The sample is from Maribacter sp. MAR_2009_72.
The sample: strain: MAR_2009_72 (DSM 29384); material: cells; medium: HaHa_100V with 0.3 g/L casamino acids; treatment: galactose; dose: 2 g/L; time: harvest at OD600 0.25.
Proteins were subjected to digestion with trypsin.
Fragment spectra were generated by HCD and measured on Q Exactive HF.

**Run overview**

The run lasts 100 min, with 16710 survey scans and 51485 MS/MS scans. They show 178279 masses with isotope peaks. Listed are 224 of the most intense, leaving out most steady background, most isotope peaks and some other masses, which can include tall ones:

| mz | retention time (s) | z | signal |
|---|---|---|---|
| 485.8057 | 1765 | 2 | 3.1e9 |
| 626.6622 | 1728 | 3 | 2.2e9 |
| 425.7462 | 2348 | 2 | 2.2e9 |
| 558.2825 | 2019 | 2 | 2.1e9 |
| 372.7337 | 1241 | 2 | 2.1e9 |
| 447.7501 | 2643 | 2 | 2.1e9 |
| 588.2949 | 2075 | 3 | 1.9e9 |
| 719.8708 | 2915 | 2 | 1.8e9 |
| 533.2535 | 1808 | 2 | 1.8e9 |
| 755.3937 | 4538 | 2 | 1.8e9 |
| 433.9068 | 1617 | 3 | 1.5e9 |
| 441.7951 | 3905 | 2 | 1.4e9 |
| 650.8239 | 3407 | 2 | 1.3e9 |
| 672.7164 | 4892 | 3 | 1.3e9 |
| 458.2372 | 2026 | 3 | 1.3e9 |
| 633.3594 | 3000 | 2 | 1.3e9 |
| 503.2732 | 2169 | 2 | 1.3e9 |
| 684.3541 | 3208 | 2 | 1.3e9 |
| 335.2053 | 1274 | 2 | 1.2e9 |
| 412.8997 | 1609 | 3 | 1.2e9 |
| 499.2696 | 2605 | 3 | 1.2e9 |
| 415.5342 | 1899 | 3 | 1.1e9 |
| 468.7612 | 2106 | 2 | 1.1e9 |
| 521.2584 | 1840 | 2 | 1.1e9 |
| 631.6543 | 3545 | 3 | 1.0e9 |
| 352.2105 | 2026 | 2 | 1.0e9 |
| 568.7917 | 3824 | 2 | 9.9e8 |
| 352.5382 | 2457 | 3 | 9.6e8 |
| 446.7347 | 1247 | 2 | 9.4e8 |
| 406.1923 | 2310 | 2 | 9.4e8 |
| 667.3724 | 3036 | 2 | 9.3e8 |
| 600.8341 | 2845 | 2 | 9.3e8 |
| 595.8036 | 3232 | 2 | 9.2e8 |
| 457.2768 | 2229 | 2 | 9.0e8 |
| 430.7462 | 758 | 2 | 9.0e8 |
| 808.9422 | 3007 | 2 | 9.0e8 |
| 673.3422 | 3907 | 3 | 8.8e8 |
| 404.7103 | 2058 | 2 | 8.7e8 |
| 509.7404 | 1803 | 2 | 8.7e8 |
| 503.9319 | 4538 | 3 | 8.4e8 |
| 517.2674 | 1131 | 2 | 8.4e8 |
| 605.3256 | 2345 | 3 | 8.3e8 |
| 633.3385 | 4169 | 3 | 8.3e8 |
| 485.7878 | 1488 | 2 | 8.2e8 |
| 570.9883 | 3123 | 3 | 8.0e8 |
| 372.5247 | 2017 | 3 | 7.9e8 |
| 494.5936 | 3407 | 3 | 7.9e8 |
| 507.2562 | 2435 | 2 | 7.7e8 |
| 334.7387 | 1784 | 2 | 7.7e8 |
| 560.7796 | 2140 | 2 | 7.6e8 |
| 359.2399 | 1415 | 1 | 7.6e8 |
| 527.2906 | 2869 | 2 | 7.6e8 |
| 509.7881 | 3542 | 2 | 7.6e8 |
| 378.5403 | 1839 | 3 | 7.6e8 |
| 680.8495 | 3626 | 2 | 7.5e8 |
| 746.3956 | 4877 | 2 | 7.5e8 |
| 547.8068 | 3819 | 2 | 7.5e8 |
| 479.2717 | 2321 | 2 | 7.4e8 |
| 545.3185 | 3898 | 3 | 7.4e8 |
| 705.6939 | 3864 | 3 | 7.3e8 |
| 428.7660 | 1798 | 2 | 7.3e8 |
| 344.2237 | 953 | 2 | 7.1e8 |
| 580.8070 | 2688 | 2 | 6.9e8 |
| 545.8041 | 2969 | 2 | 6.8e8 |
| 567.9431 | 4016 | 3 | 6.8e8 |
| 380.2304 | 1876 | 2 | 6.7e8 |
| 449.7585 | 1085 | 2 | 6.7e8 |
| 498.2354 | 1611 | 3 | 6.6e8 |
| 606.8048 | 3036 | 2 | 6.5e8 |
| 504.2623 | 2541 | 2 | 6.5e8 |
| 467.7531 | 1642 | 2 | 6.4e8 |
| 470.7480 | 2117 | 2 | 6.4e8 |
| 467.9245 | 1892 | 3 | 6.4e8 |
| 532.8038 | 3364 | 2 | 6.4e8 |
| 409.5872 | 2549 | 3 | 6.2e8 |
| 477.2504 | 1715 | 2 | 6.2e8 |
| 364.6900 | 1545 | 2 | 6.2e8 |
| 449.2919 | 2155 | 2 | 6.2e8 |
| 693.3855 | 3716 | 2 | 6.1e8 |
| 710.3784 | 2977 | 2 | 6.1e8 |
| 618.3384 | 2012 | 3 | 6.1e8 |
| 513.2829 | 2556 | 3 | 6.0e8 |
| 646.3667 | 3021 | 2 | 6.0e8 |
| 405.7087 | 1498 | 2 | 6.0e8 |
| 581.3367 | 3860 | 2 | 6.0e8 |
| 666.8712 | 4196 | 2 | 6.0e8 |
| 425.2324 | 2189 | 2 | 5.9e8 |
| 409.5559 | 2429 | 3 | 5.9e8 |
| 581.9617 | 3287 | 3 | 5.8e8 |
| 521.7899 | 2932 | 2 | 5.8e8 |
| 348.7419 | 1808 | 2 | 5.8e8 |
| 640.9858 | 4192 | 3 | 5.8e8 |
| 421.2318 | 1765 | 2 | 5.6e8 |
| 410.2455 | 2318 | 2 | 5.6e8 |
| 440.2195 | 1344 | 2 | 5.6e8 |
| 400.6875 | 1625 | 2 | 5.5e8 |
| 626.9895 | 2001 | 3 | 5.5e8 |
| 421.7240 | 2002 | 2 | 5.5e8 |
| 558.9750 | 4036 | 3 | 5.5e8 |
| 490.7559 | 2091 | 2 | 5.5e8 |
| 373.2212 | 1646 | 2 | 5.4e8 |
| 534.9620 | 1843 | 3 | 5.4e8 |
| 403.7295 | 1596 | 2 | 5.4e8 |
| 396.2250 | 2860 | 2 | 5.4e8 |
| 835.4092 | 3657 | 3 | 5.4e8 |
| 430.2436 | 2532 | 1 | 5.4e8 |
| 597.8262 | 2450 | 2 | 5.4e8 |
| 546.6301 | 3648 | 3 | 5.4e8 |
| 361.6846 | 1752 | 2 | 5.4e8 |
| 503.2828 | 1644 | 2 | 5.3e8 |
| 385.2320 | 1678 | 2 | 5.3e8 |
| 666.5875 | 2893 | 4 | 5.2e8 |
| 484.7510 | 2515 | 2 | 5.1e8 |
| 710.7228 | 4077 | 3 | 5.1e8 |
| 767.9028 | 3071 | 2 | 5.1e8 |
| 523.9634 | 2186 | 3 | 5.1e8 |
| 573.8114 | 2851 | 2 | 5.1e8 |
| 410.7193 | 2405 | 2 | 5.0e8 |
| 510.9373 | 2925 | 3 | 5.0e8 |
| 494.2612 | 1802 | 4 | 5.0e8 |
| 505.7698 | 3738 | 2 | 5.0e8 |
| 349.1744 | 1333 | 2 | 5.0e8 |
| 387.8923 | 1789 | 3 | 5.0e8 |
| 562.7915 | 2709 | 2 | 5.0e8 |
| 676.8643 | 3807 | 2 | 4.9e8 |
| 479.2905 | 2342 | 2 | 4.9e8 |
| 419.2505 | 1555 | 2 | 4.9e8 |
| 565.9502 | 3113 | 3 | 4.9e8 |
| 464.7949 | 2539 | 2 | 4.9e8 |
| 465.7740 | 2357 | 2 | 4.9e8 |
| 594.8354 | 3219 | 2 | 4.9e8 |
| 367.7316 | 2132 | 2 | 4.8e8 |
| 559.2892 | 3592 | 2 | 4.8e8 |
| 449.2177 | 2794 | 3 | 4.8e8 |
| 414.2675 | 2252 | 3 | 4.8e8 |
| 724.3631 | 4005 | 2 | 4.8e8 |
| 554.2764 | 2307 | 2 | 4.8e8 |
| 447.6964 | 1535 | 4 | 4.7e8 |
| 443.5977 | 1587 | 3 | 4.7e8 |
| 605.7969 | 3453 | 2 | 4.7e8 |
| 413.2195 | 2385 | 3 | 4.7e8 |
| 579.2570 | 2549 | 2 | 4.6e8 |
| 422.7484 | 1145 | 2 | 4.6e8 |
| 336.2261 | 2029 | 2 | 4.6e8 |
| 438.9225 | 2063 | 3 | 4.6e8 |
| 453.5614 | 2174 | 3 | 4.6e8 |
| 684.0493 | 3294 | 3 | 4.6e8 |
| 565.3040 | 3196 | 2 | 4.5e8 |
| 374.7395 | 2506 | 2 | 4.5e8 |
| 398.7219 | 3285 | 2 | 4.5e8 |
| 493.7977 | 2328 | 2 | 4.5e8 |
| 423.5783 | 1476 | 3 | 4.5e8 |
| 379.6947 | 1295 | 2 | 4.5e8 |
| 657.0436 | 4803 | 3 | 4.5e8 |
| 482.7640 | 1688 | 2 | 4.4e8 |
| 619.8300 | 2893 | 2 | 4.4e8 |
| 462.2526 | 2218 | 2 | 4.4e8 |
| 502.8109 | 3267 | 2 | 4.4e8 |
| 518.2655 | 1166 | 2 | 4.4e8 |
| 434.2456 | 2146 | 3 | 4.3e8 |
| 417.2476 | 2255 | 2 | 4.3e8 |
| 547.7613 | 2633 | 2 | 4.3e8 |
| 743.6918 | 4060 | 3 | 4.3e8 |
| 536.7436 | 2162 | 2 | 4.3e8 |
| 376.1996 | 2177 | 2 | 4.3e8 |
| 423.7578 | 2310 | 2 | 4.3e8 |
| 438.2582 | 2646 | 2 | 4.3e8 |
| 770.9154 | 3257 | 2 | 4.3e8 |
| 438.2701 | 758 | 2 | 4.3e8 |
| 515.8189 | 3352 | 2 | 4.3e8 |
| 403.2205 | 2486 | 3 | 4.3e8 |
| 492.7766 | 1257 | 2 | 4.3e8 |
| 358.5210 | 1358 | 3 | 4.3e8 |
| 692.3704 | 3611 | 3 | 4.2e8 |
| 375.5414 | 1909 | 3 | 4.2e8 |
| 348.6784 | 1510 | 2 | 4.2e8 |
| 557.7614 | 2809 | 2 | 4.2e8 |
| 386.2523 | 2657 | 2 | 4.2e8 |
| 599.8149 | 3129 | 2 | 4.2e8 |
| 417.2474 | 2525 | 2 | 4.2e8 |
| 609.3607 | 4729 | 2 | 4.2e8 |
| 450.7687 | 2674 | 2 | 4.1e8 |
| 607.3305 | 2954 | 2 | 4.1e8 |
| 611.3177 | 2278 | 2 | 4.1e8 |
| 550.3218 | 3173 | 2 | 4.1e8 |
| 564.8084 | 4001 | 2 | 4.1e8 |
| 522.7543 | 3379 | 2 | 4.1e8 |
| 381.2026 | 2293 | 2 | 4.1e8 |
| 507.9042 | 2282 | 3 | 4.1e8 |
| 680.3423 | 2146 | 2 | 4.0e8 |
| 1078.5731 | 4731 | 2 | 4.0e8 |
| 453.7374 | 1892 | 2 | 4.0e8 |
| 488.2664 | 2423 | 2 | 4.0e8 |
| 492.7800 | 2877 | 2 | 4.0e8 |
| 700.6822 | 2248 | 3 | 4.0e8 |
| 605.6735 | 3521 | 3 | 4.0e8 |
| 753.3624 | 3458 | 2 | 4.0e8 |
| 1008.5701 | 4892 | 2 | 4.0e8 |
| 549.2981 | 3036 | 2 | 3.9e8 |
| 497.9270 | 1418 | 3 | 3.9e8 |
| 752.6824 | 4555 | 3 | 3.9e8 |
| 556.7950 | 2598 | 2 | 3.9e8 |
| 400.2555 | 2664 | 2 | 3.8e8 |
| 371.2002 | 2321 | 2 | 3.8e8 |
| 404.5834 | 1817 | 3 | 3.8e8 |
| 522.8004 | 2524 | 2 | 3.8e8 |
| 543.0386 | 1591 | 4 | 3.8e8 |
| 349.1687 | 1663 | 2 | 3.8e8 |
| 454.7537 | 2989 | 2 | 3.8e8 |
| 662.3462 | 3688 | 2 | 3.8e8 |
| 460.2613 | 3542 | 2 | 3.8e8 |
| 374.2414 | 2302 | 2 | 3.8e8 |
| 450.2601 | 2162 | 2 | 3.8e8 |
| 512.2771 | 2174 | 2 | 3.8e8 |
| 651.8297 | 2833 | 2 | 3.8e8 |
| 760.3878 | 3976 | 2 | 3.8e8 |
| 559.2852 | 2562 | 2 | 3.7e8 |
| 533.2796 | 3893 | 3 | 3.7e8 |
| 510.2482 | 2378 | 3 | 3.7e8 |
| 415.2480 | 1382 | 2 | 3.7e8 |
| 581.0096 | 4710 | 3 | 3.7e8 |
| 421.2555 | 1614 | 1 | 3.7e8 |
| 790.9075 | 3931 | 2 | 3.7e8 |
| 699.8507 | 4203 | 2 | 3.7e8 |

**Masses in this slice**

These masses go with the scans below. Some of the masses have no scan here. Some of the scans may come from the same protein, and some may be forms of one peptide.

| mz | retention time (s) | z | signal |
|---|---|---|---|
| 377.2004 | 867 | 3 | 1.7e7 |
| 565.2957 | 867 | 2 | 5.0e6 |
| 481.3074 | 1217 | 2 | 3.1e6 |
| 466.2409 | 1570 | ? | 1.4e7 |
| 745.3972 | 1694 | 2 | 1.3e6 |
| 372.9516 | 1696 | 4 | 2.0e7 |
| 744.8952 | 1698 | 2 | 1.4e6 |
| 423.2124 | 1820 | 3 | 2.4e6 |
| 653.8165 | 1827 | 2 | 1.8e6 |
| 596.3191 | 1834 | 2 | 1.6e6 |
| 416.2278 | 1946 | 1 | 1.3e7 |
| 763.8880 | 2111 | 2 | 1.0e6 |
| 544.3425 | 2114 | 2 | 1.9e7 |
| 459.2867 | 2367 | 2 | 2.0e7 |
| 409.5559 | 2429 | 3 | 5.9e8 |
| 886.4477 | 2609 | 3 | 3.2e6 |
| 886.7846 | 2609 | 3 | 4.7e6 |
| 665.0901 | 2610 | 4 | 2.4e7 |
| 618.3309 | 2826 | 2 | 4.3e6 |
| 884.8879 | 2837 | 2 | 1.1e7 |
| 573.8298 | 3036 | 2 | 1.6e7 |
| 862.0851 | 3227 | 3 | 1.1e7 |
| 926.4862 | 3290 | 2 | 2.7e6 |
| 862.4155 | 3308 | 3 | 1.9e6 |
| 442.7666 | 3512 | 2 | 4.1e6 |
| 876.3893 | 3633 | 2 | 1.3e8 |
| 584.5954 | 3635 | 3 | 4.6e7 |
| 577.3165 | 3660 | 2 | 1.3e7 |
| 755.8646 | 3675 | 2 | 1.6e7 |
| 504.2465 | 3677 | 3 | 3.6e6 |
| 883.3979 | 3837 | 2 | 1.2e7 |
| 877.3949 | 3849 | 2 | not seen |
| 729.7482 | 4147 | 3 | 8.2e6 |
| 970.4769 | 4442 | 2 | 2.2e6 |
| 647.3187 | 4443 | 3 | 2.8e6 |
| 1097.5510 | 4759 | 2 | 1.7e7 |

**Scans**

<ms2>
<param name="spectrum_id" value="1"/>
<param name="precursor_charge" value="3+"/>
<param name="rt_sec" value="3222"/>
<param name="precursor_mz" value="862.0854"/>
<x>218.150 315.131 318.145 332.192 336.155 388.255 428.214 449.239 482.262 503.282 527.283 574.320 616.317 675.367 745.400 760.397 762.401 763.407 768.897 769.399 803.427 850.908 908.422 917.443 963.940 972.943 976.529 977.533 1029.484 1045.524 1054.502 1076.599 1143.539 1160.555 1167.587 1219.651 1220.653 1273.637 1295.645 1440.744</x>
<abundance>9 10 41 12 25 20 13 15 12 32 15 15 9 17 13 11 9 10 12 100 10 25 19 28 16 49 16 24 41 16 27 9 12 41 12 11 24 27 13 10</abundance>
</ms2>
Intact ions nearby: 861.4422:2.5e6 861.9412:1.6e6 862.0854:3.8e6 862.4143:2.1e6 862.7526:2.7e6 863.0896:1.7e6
Top hit: VAENLIEDGYNAGALHGDLSQNQR, probable
Identified fragments: int. AEN 315.131, int. AENL 428.214, b5 527.283, y6 745.400, y16++ 850.908, y17++ 908.422, y8 917.443, y18-H2O++ 963.940, y18++ 972.943, y19++ 1029.484, y9 1054.502, y10 1167.587, y12 1295.645
Likely interfering peptide: LAPGYGSVTLTLTDGQK, charge 2, m/z 860.96; its peaks: y3 332.192, y7 762.401, y9 976.529, y12 1219.651

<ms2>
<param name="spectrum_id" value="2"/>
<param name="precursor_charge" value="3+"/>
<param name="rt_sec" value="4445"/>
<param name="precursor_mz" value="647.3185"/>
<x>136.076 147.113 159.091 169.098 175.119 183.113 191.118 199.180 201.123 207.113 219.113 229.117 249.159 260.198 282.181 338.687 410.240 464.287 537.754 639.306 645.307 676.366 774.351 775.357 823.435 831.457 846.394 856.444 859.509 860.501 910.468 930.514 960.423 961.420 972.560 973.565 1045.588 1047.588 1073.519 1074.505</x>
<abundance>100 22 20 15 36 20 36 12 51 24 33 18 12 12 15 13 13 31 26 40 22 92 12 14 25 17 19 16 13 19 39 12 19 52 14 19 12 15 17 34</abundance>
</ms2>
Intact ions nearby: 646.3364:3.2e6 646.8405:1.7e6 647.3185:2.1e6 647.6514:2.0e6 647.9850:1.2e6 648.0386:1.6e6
Top hit: EVPALQNDYSFPDFGLK, confident
Identified fragments: imm Y 136.076, y1 147.113, int. PA 169.098, a2 201.123, b2 229.117, y2 260.198, int. PAL 282.181, y6++ 338.687, int. PALQ 410.240, y4 464.287, int. PALQND 639.306, y6 676.366, y7 823.435, y8 910.468

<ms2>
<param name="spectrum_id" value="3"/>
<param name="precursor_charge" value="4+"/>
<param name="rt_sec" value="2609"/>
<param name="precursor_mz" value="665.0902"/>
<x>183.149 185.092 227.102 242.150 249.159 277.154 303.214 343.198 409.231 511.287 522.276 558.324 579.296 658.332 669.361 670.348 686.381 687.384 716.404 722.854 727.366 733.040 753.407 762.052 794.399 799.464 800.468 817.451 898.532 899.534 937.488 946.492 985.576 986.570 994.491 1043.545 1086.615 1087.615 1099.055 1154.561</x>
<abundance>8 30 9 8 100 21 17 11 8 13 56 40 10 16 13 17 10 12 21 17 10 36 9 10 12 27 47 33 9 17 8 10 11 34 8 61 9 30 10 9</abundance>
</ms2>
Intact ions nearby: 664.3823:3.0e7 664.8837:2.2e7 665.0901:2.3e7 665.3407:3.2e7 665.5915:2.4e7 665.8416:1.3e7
Top hit: YLPSPIDKDAIEGTNPETGQVEKR, probable
Identified fragments: int. PS 185.092, int. PE 227.102, a2 249.159, b2 277.154, y2 303.214, y7++ 409.231, y9++ 522.276, y10++ 579.296, y12++ 658.332, y6 716.404, y13++ 722.854, y20+++ 733.040, y21+++ 762.052, y22+++ 794.399, y7 817.451, y8 946.492, y9 1043.545, y20++ 1099.055
Likely interfering peptide: AGITSVIQPGGSIK, charge 2, m/z 664.38; its peaks: b3 242.150, b4 343.198, y6 558.324, y7 686.381, y8 799.464, y9 898.532, y11 1086.615

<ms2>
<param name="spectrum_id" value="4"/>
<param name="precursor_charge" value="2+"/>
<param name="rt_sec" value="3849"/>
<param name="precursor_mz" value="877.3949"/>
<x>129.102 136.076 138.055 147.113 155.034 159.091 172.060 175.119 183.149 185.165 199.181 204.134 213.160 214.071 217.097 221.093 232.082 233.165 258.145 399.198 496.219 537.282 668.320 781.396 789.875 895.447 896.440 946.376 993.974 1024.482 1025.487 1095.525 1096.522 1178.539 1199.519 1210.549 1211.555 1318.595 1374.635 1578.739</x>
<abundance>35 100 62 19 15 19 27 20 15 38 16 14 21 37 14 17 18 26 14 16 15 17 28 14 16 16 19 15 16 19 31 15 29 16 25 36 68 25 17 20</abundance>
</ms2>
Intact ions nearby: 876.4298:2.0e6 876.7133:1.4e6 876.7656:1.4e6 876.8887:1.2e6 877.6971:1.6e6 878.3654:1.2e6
Top hit: YGTGYDAENIMTNFR at M+2, confident
Identified fragments: imm Y 136.076, y1 175.119, b2 221.093, y4 537.282, y5 668.320, y6 781.396, y7 895.447, y8 1024.482, y8 13C 1025.487, y9 1095.525, y9 13C 1096.522, y10 1210.549, y10 13C 1211.555

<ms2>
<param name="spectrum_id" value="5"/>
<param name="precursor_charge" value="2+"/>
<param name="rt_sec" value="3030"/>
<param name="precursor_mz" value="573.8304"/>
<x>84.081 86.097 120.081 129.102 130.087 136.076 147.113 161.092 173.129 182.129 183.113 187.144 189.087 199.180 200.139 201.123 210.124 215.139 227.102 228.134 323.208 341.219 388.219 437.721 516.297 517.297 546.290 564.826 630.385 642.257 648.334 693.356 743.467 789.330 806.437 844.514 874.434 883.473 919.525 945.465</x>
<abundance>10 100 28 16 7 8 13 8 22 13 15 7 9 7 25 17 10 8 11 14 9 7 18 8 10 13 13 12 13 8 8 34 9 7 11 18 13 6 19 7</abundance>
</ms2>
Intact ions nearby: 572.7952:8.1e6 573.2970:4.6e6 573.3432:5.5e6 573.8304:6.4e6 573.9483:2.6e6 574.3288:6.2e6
Top hit: QVLIFGNEVK, confident
Identified fragments: imm K-NH3 84.081, imm L/I 86.097, imm F 120.081, y1-H2O 129.102, y1-NH3 130.087, y1 147.113, a2 200.139, b2-H2O 210.124, b2 228.134, b3-H2O 323.208, b3 341.219, y5 546.290, parent-H2O++ 564.826, y6 693.356, y7 806.437, b8-H2O 883.473, y8 919.525
Likely interfering peptide: STITILQIEK, charge 2, m/z 573.34; its peaks: b2 189.087, y4 517.297, y5 630.385, y6 743.467, y7 844.514

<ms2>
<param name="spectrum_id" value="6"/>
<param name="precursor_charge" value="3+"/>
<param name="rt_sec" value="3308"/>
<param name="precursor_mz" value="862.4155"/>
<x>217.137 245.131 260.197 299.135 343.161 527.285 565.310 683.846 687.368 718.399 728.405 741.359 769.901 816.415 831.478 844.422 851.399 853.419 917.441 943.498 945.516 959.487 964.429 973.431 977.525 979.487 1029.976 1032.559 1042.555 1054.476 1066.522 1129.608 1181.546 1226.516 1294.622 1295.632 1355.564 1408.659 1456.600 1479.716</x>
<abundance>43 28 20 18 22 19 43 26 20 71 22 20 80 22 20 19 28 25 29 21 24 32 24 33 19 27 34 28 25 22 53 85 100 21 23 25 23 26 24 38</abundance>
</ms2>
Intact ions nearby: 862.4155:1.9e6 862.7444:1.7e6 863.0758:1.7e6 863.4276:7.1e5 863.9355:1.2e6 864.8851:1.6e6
Relative to scan 1, this peptide measures about 0.99 Da heavier. The peaks in common include that scan's b5, y8 and y12. Shifted by that mass, divided by the ion's charge: that scan's y16++ to 851.399, y18++ to 973.431, y19++ to 1029.976.
Top hit: VAENLIEDGYN[Deamidated]AGALHGDLSQNQR, probable
Identified fragments: b5 527.285, y13++ 683.846, y14++ 741.359, y16++ 851.399, y8 917.441, y18-H2O++ 964.429, y18++ 973.431, y19++ 1029.976, y12 1295.632

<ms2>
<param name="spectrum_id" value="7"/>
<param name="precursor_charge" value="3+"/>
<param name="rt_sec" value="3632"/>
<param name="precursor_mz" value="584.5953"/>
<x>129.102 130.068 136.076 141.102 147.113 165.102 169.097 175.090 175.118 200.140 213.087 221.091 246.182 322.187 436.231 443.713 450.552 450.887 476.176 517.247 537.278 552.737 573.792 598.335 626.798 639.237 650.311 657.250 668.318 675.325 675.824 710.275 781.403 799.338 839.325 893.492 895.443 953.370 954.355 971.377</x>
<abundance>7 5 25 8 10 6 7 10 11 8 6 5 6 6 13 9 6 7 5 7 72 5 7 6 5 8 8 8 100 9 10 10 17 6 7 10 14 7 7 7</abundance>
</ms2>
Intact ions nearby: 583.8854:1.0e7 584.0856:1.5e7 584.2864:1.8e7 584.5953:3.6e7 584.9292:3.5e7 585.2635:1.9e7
Top hit: YGTGYDAENIMTNFR, confident
Identified fragments: imm Y 136.076, y1 175.118, b2 221.091, y2 322.187, y3 436.231, y4 537.278, b6-H2O 639.237, y5-H2O 650.311, b6 657.250, y5 668.318, b7-H2O 710.275, y6 781.403, b8-H2O 839.325, y7 895.443, b9-H2O 953.370, b9-NH3 954.355, b9 971.377

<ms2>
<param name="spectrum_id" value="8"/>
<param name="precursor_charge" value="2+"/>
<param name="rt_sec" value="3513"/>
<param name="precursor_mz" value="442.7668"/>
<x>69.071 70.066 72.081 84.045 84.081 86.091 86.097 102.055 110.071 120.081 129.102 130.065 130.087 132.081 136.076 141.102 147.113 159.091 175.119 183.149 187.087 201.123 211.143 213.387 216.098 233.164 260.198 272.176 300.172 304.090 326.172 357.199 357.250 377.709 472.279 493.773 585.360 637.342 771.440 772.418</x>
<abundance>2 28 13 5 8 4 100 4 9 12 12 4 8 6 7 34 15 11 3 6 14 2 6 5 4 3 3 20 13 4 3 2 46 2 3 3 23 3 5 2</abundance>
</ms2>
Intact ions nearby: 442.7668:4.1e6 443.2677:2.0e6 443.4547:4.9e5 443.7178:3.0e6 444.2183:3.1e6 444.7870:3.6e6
Top hit: LWIDPLK, confident
Identified fragments: imm P 70.066, imm K-NH3 84.081, imm L/I 86.097, y1-H2O 129.102, y1-NH3 130.087, y1 147.113, imm W 159.091, int. PL-CO 183.149, int. PL 211.143, y2 260.198, a2 272.176, b2 300.172, int. IDP 326.172, y3 357.250, y6-NH3++ 377.709, y4 472.279, y5 585.360, y6 771.440

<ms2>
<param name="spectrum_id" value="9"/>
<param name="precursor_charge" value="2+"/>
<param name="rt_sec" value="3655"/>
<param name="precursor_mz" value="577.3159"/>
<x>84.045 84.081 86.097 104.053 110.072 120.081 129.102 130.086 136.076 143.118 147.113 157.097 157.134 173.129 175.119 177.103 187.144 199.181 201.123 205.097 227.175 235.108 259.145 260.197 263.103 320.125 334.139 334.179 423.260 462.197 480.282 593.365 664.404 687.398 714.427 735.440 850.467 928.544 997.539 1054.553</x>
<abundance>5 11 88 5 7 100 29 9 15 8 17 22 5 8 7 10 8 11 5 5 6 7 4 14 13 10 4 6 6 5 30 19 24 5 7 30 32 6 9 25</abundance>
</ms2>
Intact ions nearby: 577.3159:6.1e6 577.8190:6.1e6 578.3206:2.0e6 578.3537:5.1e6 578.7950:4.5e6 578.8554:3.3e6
Top hit: VGFDAAIGYLK, confident
Identified fragments: imm K-NH3 84.081, imm L/I 86.097, imm F 120.081, a2 129.102, y1-NH3 130.086, imm Y 136.076, y1 147.113, b2 157.097, int. GF-CO 177.103, int. GF 205.097, int. FD-CO 235.108, y2 260.197, int. FD 263.103, int. GFD 320.125, int. FDA 334.139, int. IGY 334.179, y3 423.260, y4 480.282, y5 593.365, y6 664.404, y7 735.440, y8 850.467, y9 997.539, y10 1054.553

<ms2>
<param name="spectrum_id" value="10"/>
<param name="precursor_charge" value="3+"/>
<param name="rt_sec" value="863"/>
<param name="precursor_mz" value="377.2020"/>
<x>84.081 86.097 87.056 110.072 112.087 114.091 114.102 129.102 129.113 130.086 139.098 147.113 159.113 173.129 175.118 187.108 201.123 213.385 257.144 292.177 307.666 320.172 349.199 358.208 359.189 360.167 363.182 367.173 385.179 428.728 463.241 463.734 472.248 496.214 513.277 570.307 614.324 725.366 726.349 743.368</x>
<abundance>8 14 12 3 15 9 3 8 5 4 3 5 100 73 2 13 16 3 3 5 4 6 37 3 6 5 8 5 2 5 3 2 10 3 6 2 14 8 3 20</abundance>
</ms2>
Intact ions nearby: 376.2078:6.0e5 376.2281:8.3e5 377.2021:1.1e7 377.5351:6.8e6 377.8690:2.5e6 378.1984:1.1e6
Top hit: SVSLETHQTK, probable
Identified fragments: imm K-NH3 84.081, imm L/I 86.097, imm H 110.072, y1-H2O 129.102, y1-NH3 130.086, y1 147.113, a2 159.113, int. SL-CO 173.129, b2 187.108, int. SL 201.123, y4++ 257.144, y5++ 307.666, y3-H2O 358.208, y3-NH3 359.189, y6-H2O++ 363.182, int. THQ 367.173, y7++ 428.728, y8-H2O++ 463.241, y8-NH3++ 463.734, y8++ 472.248, int. ETHQ 496.214, y4 513.277, y5 614.324, y6-H2O 725.366, y6-NH3 726.349, y6 743.368

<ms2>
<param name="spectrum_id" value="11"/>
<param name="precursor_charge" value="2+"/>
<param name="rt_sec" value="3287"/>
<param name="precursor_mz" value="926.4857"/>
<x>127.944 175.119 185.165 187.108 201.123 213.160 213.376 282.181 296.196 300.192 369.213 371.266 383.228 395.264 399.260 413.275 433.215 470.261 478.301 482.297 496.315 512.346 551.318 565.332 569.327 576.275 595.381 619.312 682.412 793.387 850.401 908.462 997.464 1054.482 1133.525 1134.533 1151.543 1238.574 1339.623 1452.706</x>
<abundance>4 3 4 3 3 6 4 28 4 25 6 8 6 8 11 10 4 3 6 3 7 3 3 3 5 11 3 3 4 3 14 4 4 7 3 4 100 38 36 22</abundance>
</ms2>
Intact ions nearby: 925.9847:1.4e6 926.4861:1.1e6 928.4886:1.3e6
Top hit: VSLVLTSPGFGSSSVNSGR at M+1, confident
Identified fragments: y1 175.119, int. LV-CO 185.165, b2 187.108, int. SL 201.123, int. LV 213.160, b3-H2O 282.181, b3 300.192, a4 371.266, b4 399.260, int. SLVL 413.275, y4 433.215, b5 512.346, y12++ 576.275, b6-H2O 595.381, y6 619.312, b7-H2O 682.412, y9 850.401, y10 997.464, y11 1054.482, y12-H2O 1133.525, y12-H2O 13C 1134.533, y12 1151.543, y13 1238.574, y14 1339.623, y15 1452.706

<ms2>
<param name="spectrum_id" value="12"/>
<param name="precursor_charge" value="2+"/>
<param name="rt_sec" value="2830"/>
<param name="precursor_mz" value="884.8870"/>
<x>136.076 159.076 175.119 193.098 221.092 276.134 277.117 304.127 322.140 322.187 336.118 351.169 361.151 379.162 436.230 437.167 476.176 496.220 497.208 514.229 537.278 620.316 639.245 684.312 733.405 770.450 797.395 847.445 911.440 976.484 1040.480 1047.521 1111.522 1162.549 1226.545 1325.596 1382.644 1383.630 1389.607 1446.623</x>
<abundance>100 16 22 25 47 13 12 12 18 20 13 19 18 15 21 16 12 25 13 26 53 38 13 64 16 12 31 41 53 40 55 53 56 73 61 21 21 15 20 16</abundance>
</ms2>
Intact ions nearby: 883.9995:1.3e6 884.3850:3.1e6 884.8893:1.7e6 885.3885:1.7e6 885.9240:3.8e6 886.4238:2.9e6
Top hit: YGTGYDAENIM[Oxidation]TNFR at M+1, confident
Identified fragments: imm Y 136.076, int. GT 159.076, y1 175.119, a2 193.098, b2 221.092, b3-H2O 304.127, b3 322.140, y2 322.187, int. GYD 336.118, a4 351.169, b4-H2O 361.151, b4 379.162, y3 436.230, int. TGYD 437.167, y4 537.278, y5-CH4SO 620.316, b6-H2O 639.245, y5 684.312, y6 797.395, y7-CH4SO 847.445, y7 911.440, y8-CH4SO 976.484, y8 1040.480, y9-CH4SO 1047.521, y9 1111.522, y10-CH4SO 1162.549, y10 1226.545, y11 1389.607, y12 1446.623

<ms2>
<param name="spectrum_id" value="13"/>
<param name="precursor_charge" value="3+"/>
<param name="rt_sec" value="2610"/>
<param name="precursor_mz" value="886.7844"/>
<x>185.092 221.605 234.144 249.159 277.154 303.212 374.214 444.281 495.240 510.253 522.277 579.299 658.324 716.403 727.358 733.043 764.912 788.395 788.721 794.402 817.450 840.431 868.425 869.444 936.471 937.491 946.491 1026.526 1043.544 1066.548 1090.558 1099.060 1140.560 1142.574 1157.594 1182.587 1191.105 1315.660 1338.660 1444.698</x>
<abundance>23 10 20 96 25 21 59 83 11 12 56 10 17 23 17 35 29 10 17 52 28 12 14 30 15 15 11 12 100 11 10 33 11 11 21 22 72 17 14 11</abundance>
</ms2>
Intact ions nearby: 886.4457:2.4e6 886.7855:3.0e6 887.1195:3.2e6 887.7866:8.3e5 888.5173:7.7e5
Top hit: YLPSPIDKDAIEGTNPETGQVEKR at M+1, confident
Identified fragments: int. PS 185.092, a2 249.159, b2 277.154, y2 303.212, b3 374.214, int. PSPID 510.253, y9++ 522.277, y10++ 579.299, y12++ 658.324, y6 716.403, y22+++ 794.402, y7 817.450, y17++ 936.471, y8 946.491, y9-NH3 1026.526, y9 1043.544, y20-NH3++ 1090.558, y20++ 1099.060, y10-NH3 1140.560, y21++ 1142.574, y10 1157.594, y22-NH3++ 1182.587, y22++ 1191.105, y12 1315.660, y13 1444.698

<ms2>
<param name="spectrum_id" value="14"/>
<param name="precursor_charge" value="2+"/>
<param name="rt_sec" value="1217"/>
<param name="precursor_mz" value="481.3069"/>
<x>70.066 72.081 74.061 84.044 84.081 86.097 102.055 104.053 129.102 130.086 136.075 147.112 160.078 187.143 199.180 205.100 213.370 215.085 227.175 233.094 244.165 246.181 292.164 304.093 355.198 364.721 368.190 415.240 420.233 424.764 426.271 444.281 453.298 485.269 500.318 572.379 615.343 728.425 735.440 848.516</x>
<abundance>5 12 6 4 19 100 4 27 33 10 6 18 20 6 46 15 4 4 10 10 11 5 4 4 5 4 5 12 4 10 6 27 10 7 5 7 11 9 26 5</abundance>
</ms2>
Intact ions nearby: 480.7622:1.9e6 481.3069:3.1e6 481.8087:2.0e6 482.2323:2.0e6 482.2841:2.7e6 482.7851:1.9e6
Top hit: IIYKPTVK, confident
Identified fragments: imm P 70.066, imm V 72.081, imm T 74.061, imm K-NH3 84.081, imm L/I 86.097, y1-H2O 129.102, y1-NH3 130.086, imm Y 136.075, y1 147.112, a2 199.180, b2 227.175, y2 246.181, int. YK 292.164, y7++ 424.764, y4-H2O 426.271, y4 444.281, b4-H2O 500.318, y5 572.379, y6 735.440, y7 848.516

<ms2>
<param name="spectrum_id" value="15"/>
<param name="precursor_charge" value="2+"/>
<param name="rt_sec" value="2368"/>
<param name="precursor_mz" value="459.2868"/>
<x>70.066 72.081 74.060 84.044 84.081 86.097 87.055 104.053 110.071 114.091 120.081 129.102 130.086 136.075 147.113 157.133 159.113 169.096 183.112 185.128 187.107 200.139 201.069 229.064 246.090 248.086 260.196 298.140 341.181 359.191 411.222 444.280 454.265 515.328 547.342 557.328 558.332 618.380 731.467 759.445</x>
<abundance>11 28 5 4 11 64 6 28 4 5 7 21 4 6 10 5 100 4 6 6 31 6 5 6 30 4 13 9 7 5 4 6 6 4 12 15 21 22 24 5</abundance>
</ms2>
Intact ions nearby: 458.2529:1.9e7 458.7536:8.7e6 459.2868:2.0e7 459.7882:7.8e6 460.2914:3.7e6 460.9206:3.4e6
Top hit: SVIASSILK, probable
Identified fragments: imm V 72.081, imm K-NH3 84.081, imm L/I 86.097, y1-H2O 129.102, y1-NH3 130.086, y1 147.113, int. IA-CO 157.133, a2 159.113, b2-H2O 169.096, int. IA 185.128, b2 187.107, y2 260.196, int. IASS 359.191, y5 547.342, y6 618.380, y7 731.467

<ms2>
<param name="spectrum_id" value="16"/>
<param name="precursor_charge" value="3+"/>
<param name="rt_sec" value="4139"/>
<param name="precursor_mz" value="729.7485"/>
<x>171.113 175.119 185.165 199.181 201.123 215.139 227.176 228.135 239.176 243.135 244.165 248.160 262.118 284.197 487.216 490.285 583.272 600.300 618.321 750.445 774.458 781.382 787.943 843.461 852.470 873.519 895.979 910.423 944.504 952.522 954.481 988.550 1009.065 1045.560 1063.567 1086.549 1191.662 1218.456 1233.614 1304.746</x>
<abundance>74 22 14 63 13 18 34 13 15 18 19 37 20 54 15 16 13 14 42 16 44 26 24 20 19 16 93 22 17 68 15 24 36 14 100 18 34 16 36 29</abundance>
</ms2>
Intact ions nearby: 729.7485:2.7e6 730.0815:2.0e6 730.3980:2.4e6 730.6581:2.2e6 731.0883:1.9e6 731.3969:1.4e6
Top hit: AVILSEGNVLKPTDFLLETK, confident
Identified fragments: b2 171.113, int. IL-CO 199.181, int. LS 201.123, int. LE-CO 215.139, int. IL 227.176, int. LE 243.135, y2 248.160, b3 284.197, y4 490.285, y6 750.445, y14++ 787.943, y15-H2O++ 843.461, y15++ 852.470, y16++ 895.979, y17++ 952.522, y18++ 1009.065, y9-H2O 1045.560, y9 1063.567, y10 1191.662, y11 1304.746

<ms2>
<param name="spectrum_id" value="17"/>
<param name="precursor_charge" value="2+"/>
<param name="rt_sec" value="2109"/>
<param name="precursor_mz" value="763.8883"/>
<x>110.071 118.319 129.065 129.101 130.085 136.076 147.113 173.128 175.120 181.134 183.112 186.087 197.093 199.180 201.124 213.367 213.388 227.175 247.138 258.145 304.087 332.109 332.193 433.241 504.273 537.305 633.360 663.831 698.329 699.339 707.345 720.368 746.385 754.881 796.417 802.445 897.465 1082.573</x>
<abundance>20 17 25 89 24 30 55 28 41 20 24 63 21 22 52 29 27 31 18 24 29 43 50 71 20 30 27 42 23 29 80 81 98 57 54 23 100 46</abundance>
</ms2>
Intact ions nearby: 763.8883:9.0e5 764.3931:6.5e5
Top hit: unidentified

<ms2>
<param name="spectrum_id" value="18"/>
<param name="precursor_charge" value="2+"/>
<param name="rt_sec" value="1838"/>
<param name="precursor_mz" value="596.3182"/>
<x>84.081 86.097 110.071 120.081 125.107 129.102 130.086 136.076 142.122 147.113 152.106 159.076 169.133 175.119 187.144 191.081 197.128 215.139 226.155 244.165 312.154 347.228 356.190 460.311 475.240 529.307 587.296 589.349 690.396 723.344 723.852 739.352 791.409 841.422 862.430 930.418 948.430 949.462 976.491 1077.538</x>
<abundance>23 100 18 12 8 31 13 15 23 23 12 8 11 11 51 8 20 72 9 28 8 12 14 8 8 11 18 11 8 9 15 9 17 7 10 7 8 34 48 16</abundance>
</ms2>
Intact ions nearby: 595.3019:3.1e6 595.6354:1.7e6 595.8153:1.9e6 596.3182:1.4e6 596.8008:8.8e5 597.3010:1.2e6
Top hit: LTGDNTELTVK at M+1, confident
Identified fragments: imm K-NH3 84.081, imm L/I 86.097, y1-H2O 129.102, y1-NH3 130.086, y1 147.113, int. TG 159.076, a2 187.144, b2-H2O 197.128, b2 215.139, a3 244.165, y3 347.228, y4 460.311, parent-NH3++ 587.296, y5 589.349, y6 690.396, y9 976.491, y10 1077.538

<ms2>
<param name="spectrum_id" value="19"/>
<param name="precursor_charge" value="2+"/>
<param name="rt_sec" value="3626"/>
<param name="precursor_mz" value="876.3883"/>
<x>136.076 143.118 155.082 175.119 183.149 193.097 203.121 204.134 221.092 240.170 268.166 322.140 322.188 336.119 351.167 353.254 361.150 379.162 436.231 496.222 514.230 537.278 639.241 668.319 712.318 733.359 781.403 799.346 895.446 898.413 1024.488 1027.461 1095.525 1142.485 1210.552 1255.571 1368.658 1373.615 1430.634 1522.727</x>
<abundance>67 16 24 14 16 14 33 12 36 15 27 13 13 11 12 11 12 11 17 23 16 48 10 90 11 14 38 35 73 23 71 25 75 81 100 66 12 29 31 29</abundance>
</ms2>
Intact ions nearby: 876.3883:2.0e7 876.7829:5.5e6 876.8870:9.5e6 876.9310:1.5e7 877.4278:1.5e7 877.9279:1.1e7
Same neutral mass as scan 7, in a different charge state and at about the same time. Recurring here: scan 7's b2, y1, y2, y3, y4, y5, y6 and y7.
Top hit: YGTGYDAENIMTNFR, confident
Identified fragments: imm Y 136.076, y1 175.119, a2 193.097, b2 221.092, b3 322.140, y2 322.188, int. GYD 336.119, a4 351.167, b4-H2O 361.150, b4 379.162, y3 436.231, y4 537.278, b6-H2O 639.241, y5 668.319, y6 781.403, y7 895.446, y8 1024.488, y9 1095.525, y10 1210.552, y11 1373.615, y12 1430.634
Likely interfering peptide: MVGPIIDEVSSEYEGK, charge 2, m/z 876.92; its peaks: y2 204.134, y6 712.318, y7 799.346, y8 898.413, y9 1027.461, y10 1142.485, y11 1255.571, y12 1368.658, y14 1522.727

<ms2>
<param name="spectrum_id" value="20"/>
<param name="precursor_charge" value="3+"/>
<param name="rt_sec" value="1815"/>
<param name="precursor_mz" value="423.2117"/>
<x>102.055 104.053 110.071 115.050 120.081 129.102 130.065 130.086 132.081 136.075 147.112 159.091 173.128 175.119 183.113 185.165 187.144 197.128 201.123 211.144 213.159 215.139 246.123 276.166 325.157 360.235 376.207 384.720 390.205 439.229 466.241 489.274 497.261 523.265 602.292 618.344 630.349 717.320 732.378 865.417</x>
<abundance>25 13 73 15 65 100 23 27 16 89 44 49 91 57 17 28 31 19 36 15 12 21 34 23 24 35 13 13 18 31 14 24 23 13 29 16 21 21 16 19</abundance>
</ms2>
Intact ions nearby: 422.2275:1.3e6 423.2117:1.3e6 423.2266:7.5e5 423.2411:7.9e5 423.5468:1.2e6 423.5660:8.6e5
Top hit: KVHWDYYTR, confident
Identified fragments: imm H 110.071, imm Y 136.075, imm W 159.091, y1 175.119, b2-NH3 211.144, y2 276.166, b5-NH3++ 325.157, y3 439.229, y4 602.292, y5 717.320

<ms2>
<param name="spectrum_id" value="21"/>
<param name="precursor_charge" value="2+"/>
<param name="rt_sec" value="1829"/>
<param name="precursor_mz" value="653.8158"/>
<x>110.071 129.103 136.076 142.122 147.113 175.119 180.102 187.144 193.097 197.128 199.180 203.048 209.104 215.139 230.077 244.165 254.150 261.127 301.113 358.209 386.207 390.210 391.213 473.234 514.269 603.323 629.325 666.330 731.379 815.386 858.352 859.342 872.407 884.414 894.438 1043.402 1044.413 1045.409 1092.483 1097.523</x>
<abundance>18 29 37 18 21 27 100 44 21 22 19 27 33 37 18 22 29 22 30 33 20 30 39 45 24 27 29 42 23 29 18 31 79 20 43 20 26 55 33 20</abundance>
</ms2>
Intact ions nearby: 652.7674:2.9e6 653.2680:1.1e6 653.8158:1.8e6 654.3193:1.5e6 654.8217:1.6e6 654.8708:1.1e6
Top hit: ITGYGGEGVN[Deamidated]GGPK, confident
Identified fragments: y1-H2O 129.103, imm Y 136.076, y1 147.113, a2 187.144, b2-H2O 197.128, b2 215.139, int. N[Deamidated]GG 230.077, y2 244.165, b3-H2O 254.150, int. GGEG 301.113, y4 358.209, y5 473.234, y7 629.325, y9 815.386, y10 872.407, y12 1092.483

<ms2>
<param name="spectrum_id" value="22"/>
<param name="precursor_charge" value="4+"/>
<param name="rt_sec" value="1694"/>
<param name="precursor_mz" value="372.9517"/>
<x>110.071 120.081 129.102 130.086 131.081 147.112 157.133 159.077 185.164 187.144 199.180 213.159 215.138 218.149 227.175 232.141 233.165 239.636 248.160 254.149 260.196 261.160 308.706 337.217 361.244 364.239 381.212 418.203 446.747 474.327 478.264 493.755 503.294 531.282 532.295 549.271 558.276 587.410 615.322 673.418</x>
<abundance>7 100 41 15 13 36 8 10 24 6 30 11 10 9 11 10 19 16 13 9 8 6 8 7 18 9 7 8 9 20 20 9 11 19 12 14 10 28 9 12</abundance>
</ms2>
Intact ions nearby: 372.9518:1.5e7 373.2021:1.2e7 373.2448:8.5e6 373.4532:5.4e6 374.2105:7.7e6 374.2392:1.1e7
Top hit: FLIENKEHPYAK, confident
Identified fragments: imm H 110.071, imm F 120.081, y1-H2O 129.102, y1-NH3 130.086, y1 147.112, int. LI-CO 199.180, y2 218.149, int. LI 227.175, a2 233.165, y4++ 239.636, b2 261.160, y3 381.212, y4 478.264, y8++ 493.755, y9-H2O++ 549.271, y9++ 558.276, y5 615.322

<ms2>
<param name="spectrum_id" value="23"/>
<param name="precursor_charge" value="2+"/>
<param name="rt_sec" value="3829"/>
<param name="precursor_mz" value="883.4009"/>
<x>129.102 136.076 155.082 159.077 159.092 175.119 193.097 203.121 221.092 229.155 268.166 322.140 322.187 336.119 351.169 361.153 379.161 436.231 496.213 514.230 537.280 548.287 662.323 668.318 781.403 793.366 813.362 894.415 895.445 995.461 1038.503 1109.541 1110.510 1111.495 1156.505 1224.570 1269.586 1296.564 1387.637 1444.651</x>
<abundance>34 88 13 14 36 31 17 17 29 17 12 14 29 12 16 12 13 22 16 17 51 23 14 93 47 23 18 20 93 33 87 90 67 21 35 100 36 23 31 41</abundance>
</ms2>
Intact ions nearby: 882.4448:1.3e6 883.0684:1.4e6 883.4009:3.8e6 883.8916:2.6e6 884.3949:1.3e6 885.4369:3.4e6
Against scan 7, the neutral mass is about 14.02 Da heavier. Recurring here: scan 7's b2, y1, y2, y3, y4, y5, y6 and y7.
Top hit: YGTGYDAE[Methyl]NIMTNFR, probable
Identified fragments: imm Y 136.076, int. GT 159.077, y1 175.119, a2 193.097, b2 221.092, b3 322.140, y2 322.187, int. GYD 336.119, a4 351.169, b4-H2O 361.153, b4 379.161, y3 436.231, y4 537.280, y5 668.318, y6 781.403, y7 895.445, y8 1038.503, y9 1109.541, y10 1224.570, y11 1387.637, y12 1444.651

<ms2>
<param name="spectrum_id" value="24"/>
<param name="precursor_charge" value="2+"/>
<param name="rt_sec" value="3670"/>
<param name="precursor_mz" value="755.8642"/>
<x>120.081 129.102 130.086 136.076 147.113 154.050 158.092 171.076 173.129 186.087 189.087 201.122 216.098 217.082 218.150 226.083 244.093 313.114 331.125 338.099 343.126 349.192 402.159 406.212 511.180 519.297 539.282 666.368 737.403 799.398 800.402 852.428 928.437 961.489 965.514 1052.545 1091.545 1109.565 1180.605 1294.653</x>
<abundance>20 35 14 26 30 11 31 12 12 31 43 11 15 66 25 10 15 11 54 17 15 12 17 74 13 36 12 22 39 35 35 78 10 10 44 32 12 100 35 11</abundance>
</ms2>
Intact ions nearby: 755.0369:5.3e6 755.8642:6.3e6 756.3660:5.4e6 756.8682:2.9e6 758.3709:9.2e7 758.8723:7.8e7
Top hit: SENAGSIDAFIGMAK, confident
Identified fragments: imm F 120.081, y1-H2O 129.102, y1-NH3 130.086, y1 147.113, int. NA-CO 158.092, int. NA 186.087, a2 189.087, y2-NH3 201.122, int. AGS 216.098, b2 217.082, y2 218.150, int. EN-H2O 226.083, int. EN 244.093, b3-H2O 313.114, b3 331.125, y3 349.192, b4 402.159, y4 406.212, y5 519.297, y6 666.368, y7 737.403, y8 852.428, y9 965.514, y10 1052.545, y11 1109.565, y12 1180.605, y13 1294.653

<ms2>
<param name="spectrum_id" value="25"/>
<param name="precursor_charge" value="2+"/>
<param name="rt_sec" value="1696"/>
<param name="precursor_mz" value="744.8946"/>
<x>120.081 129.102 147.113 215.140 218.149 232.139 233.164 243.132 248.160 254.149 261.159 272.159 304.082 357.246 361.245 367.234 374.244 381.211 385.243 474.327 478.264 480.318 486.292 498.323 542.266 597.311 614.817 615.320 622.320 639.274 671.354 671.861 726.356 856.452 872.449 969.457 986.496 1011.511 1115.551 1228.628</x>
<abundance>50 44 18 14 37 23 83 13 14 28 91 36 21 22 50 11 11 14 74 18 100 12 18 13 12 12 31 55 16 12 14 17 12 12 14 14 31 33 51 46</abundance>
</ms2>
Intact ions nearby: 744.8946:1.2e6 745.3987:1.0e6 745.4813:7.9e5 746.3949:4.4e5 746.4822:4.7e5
Same neutral mass as scan 22, at another charge and at about the same time. Shared peaks include scan 22's b2, y1, y2, y3, y4 and y5.
Top hit: FLIENKEHPYAK, confident
Identified fragments: imm F 120.081, y1-H2O 129.102, y1 147.113, int. IE-CO 215.140, y2 218.149, a2 233.164, int. IE 243.132, b2 261.159, b3 374.244, y3 381.211, y4 478.264, y10++ 614.817, y5 615.320, y11++ 671.354, y11++ 13C 671.861, y6-H2O 726.356, b7-H2O 856.452, y7 872.449, y8-NH3 969.457, y8 986.496, b8 1011.511, y9 1115.551, y10 1228.628

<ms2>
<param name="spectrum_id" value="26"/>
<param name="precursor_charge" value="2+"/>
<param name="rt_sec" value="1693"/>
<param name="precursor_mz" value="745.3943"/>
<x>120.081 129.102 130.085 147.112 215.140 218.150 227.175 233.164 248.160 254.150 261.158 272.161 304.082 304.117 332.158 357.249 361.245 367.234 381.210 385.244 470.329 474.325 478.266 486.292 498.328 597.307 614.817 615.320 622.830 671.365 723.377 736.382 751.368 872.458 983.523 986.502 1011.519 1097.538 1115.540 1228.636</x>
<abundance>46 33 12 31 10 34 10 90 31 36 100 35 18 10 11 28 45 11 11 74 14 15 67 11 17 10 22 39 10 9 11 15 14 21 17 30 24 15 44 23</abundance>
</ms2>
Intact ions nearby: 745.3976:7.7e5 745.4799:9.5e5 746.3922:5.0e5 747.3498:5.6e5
Top hit: FLIENKEHPYAK at M+1, confident
Identified fragments: imm F 120.081, y1-H2O 129.102, y1-NH3 130.085, y1 147.112, y2 218.150, int. LI 227.175, a2 233.164, b2 261.158, int. PYA 332.158, y3 381.210, y4 478.266, y10++ 614.817, y5 615.320, y11++ 671.365, parent-NH3++ 736.382, y7 872.458, a8 983.523, y8 986.502, b8 1011.519, y9-H2O 1097.538, y9 1115.540, y10 1228.636

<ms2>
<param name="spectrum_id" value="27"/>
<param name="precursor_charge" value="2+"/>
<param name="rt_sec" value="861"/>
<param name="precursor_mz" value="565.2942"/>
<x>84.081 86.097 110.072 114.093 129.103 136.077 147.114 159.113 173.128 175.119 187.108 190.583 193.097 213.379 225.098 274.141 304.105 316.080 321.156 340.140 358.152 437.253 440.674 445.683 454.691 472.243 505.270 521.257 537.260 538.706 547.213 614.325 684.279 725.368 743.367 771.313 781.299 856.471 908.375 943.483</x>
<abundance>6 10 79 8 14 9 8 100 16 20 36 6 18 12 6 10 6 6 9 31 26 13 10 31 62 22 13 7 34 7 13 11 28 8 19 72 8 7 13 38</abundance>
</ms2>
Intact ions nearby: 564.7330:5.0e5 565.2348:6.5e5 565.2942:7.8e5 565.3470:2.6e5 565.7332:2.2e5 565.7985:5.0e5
Same neutral mass as scan 10, in a different charge state and at about the same time. Recurring here: that scan's b2, y1, y5, y6 and y8++.
Top hit: SVSLETHQTK, confident
Identified fragments: imm K-NH3 84.081, imm L/I 86.097, imm H 110.072, y1-H2O 129.103, y1 147.114, a2 159.113, b2 187.108, b3 274.141, y8++ 472.243, y5 614.325, y6 743.367, y8 943.483

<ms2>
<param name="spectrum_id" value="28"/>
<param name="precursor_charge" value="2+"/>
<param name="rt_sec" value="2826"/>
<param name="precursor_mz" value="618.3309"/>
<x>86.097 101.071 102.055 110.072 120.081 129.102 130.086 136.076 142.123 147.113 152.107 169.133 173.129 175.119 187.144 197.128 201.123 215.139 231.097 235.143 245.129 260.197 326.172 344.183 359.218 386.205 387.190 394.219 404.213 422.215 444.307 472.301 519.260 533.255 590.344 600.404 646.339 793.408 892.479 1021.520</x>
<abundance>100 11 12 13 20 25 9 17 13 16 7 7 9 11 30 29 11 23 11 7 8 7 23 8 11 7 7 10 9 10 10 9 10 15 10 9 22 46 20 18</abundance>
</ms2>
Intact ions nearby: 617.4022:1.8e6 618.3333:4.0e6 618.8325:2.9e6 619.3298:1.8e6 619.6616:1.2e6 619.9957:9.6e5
Top hit: LTEVFLEQEK, confident
Identified fragments: imm L/I 86.097, imm Q 101.071, imm E 102.055, imm F 120.081, y1-H2O 129.102, y1-NH3 130.086, y1 147.113, a2 187.144, b2-H2O 197.128, b2 215.139, int. TE 231.097, b3-H2O 326.172, b3 344.183, y3-H2O 386.205, y3-NH3 387.190, y3 404.213, y4 533.255, y5 646.339, y6 793.408, y7 892.479, y8 1021.520

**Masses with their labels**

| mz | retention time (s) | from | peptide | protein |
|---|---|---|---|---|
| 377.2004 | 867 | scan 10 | SVSLETHQTK | - |
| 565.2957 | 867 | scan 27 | SVSLETHQTK | - |
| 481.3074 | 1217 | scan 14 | IIYKPTVK | - |
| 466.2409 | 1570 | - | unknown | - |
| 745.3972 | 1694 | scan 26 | FLIENKEHPYAK at M+1 | - |
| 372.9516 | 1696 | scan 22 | FLIENKEHPYAK | - |
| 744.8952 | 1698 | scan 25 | FLIENKEHPYAK | - |
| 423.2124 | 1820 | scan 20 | KVHWDYYTR | - |
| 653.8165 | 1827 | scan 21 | ITGYGGEGVN[Deamidated]GGPK | - |
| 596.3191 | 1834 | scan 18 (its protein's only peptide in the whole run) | LTGDNTELTVK at M+1 | Hydrophobic/amphiphilic exporter-1, HAE1 family/multidrug efflux pump (A0ABY0U5R4) (rests on one peptide) |
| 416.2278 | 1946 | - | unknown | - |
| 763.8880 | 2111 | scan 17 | unknown | - |
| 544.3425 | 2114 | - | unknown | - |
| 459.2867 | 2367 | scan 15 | SVIASSILK | Glyoxylase, beta-lactamase superfamily II (A0ABY0UQ69) |
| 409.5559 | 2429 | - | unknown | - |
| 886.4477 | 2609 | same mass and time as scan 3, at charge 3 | YLPSPIDKDAIEGTNPETGQVEKR | - |
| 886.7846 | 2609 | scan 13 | YLPSPIDKDAIEGTNPETGQVEKR at M+1 | - |
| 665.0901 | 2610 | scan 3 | YLPSPIDKDAIEGTNPETGQVEKR | - |
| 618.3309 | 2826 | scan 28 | LTEVFLEQEK | - |
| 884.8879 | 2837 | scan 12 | YGTGYDAENIM[Oxidation]TNFR at M+1 | - |
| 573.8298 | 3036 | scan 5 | QVLIFGNEVK | - |
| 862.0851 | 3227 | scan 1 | VAENLIEDGYNAGALHGDLSQNQR | - |
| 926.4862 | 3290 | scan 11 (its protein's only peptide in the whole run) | VSLVLTSPGFGSSSVNSGR at M+1 | Hydrophobic/amphiphilic exporter-1, HAE1 family/multidrug efflux pump (A0ABY0U5R4) (rests on one peptide) |
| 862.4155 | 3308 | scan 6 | VAENLIEDGYN[Deamidated]AGALHGDLSQNQR | - |
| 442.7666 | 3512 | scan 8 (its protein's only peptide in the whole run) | LWIDPLK | Hydrophobic/amphiphilic exporter-1, HAE1 family/multidrug efflux pump (A0ABY0U5R4) (rests on one peptide) |
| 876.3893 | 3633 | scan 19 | YGTGYDAENIMTNFR | - |
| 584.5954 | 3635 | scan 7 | YGTGYDAENIMTNFR | - |
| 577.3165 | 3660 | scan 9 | VGFDAAIGYLK | Glyoxylase, beta-lactamase superfamily II (A0ABY0UQ69) |
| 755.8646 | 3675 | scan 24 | SENAGSIDAFIGMAK | - |
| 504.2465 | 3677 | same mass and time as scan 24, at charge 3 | SENAGSIDAFIGMAK | - |
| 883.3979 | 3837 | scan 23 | YGTGYDAE[Methyl]NIMTNFR | - |
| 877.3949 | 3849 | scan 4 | YGTGYDAENIMTNFR at M+2 | - |
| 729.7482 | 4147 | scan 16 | AVILSEGNVLKPTDFLLETK | - |
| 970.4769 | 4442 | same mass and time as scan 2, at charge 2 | EVPALQNDYSFPDFGLK | - |
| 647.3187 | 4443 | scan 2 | EVPALQNDYSFPDFGLK | - |
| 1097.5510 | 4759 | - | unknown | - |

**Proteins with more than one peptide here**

- Scans 8, 11 and 18: 3 peptides of Hydrophobic/amphiphilic exporter-1, HAE1 family/multidrug efflux pump (SAMN05192545_0793, A0ABY0U5R4, Maribacter dokdonensis). These scans cover residues 187-193, 220-230 and 595-613 of its 1026 residues.
- Scans 9 and 15: 2 peptides of Glyoxylase, beta-lactamase superfamily II (SAMN05192545_2592, A0ABY0UQ69, Maribacter dokdonensis). These scans cover residues 335-345 and 427-435 of its 468 residues.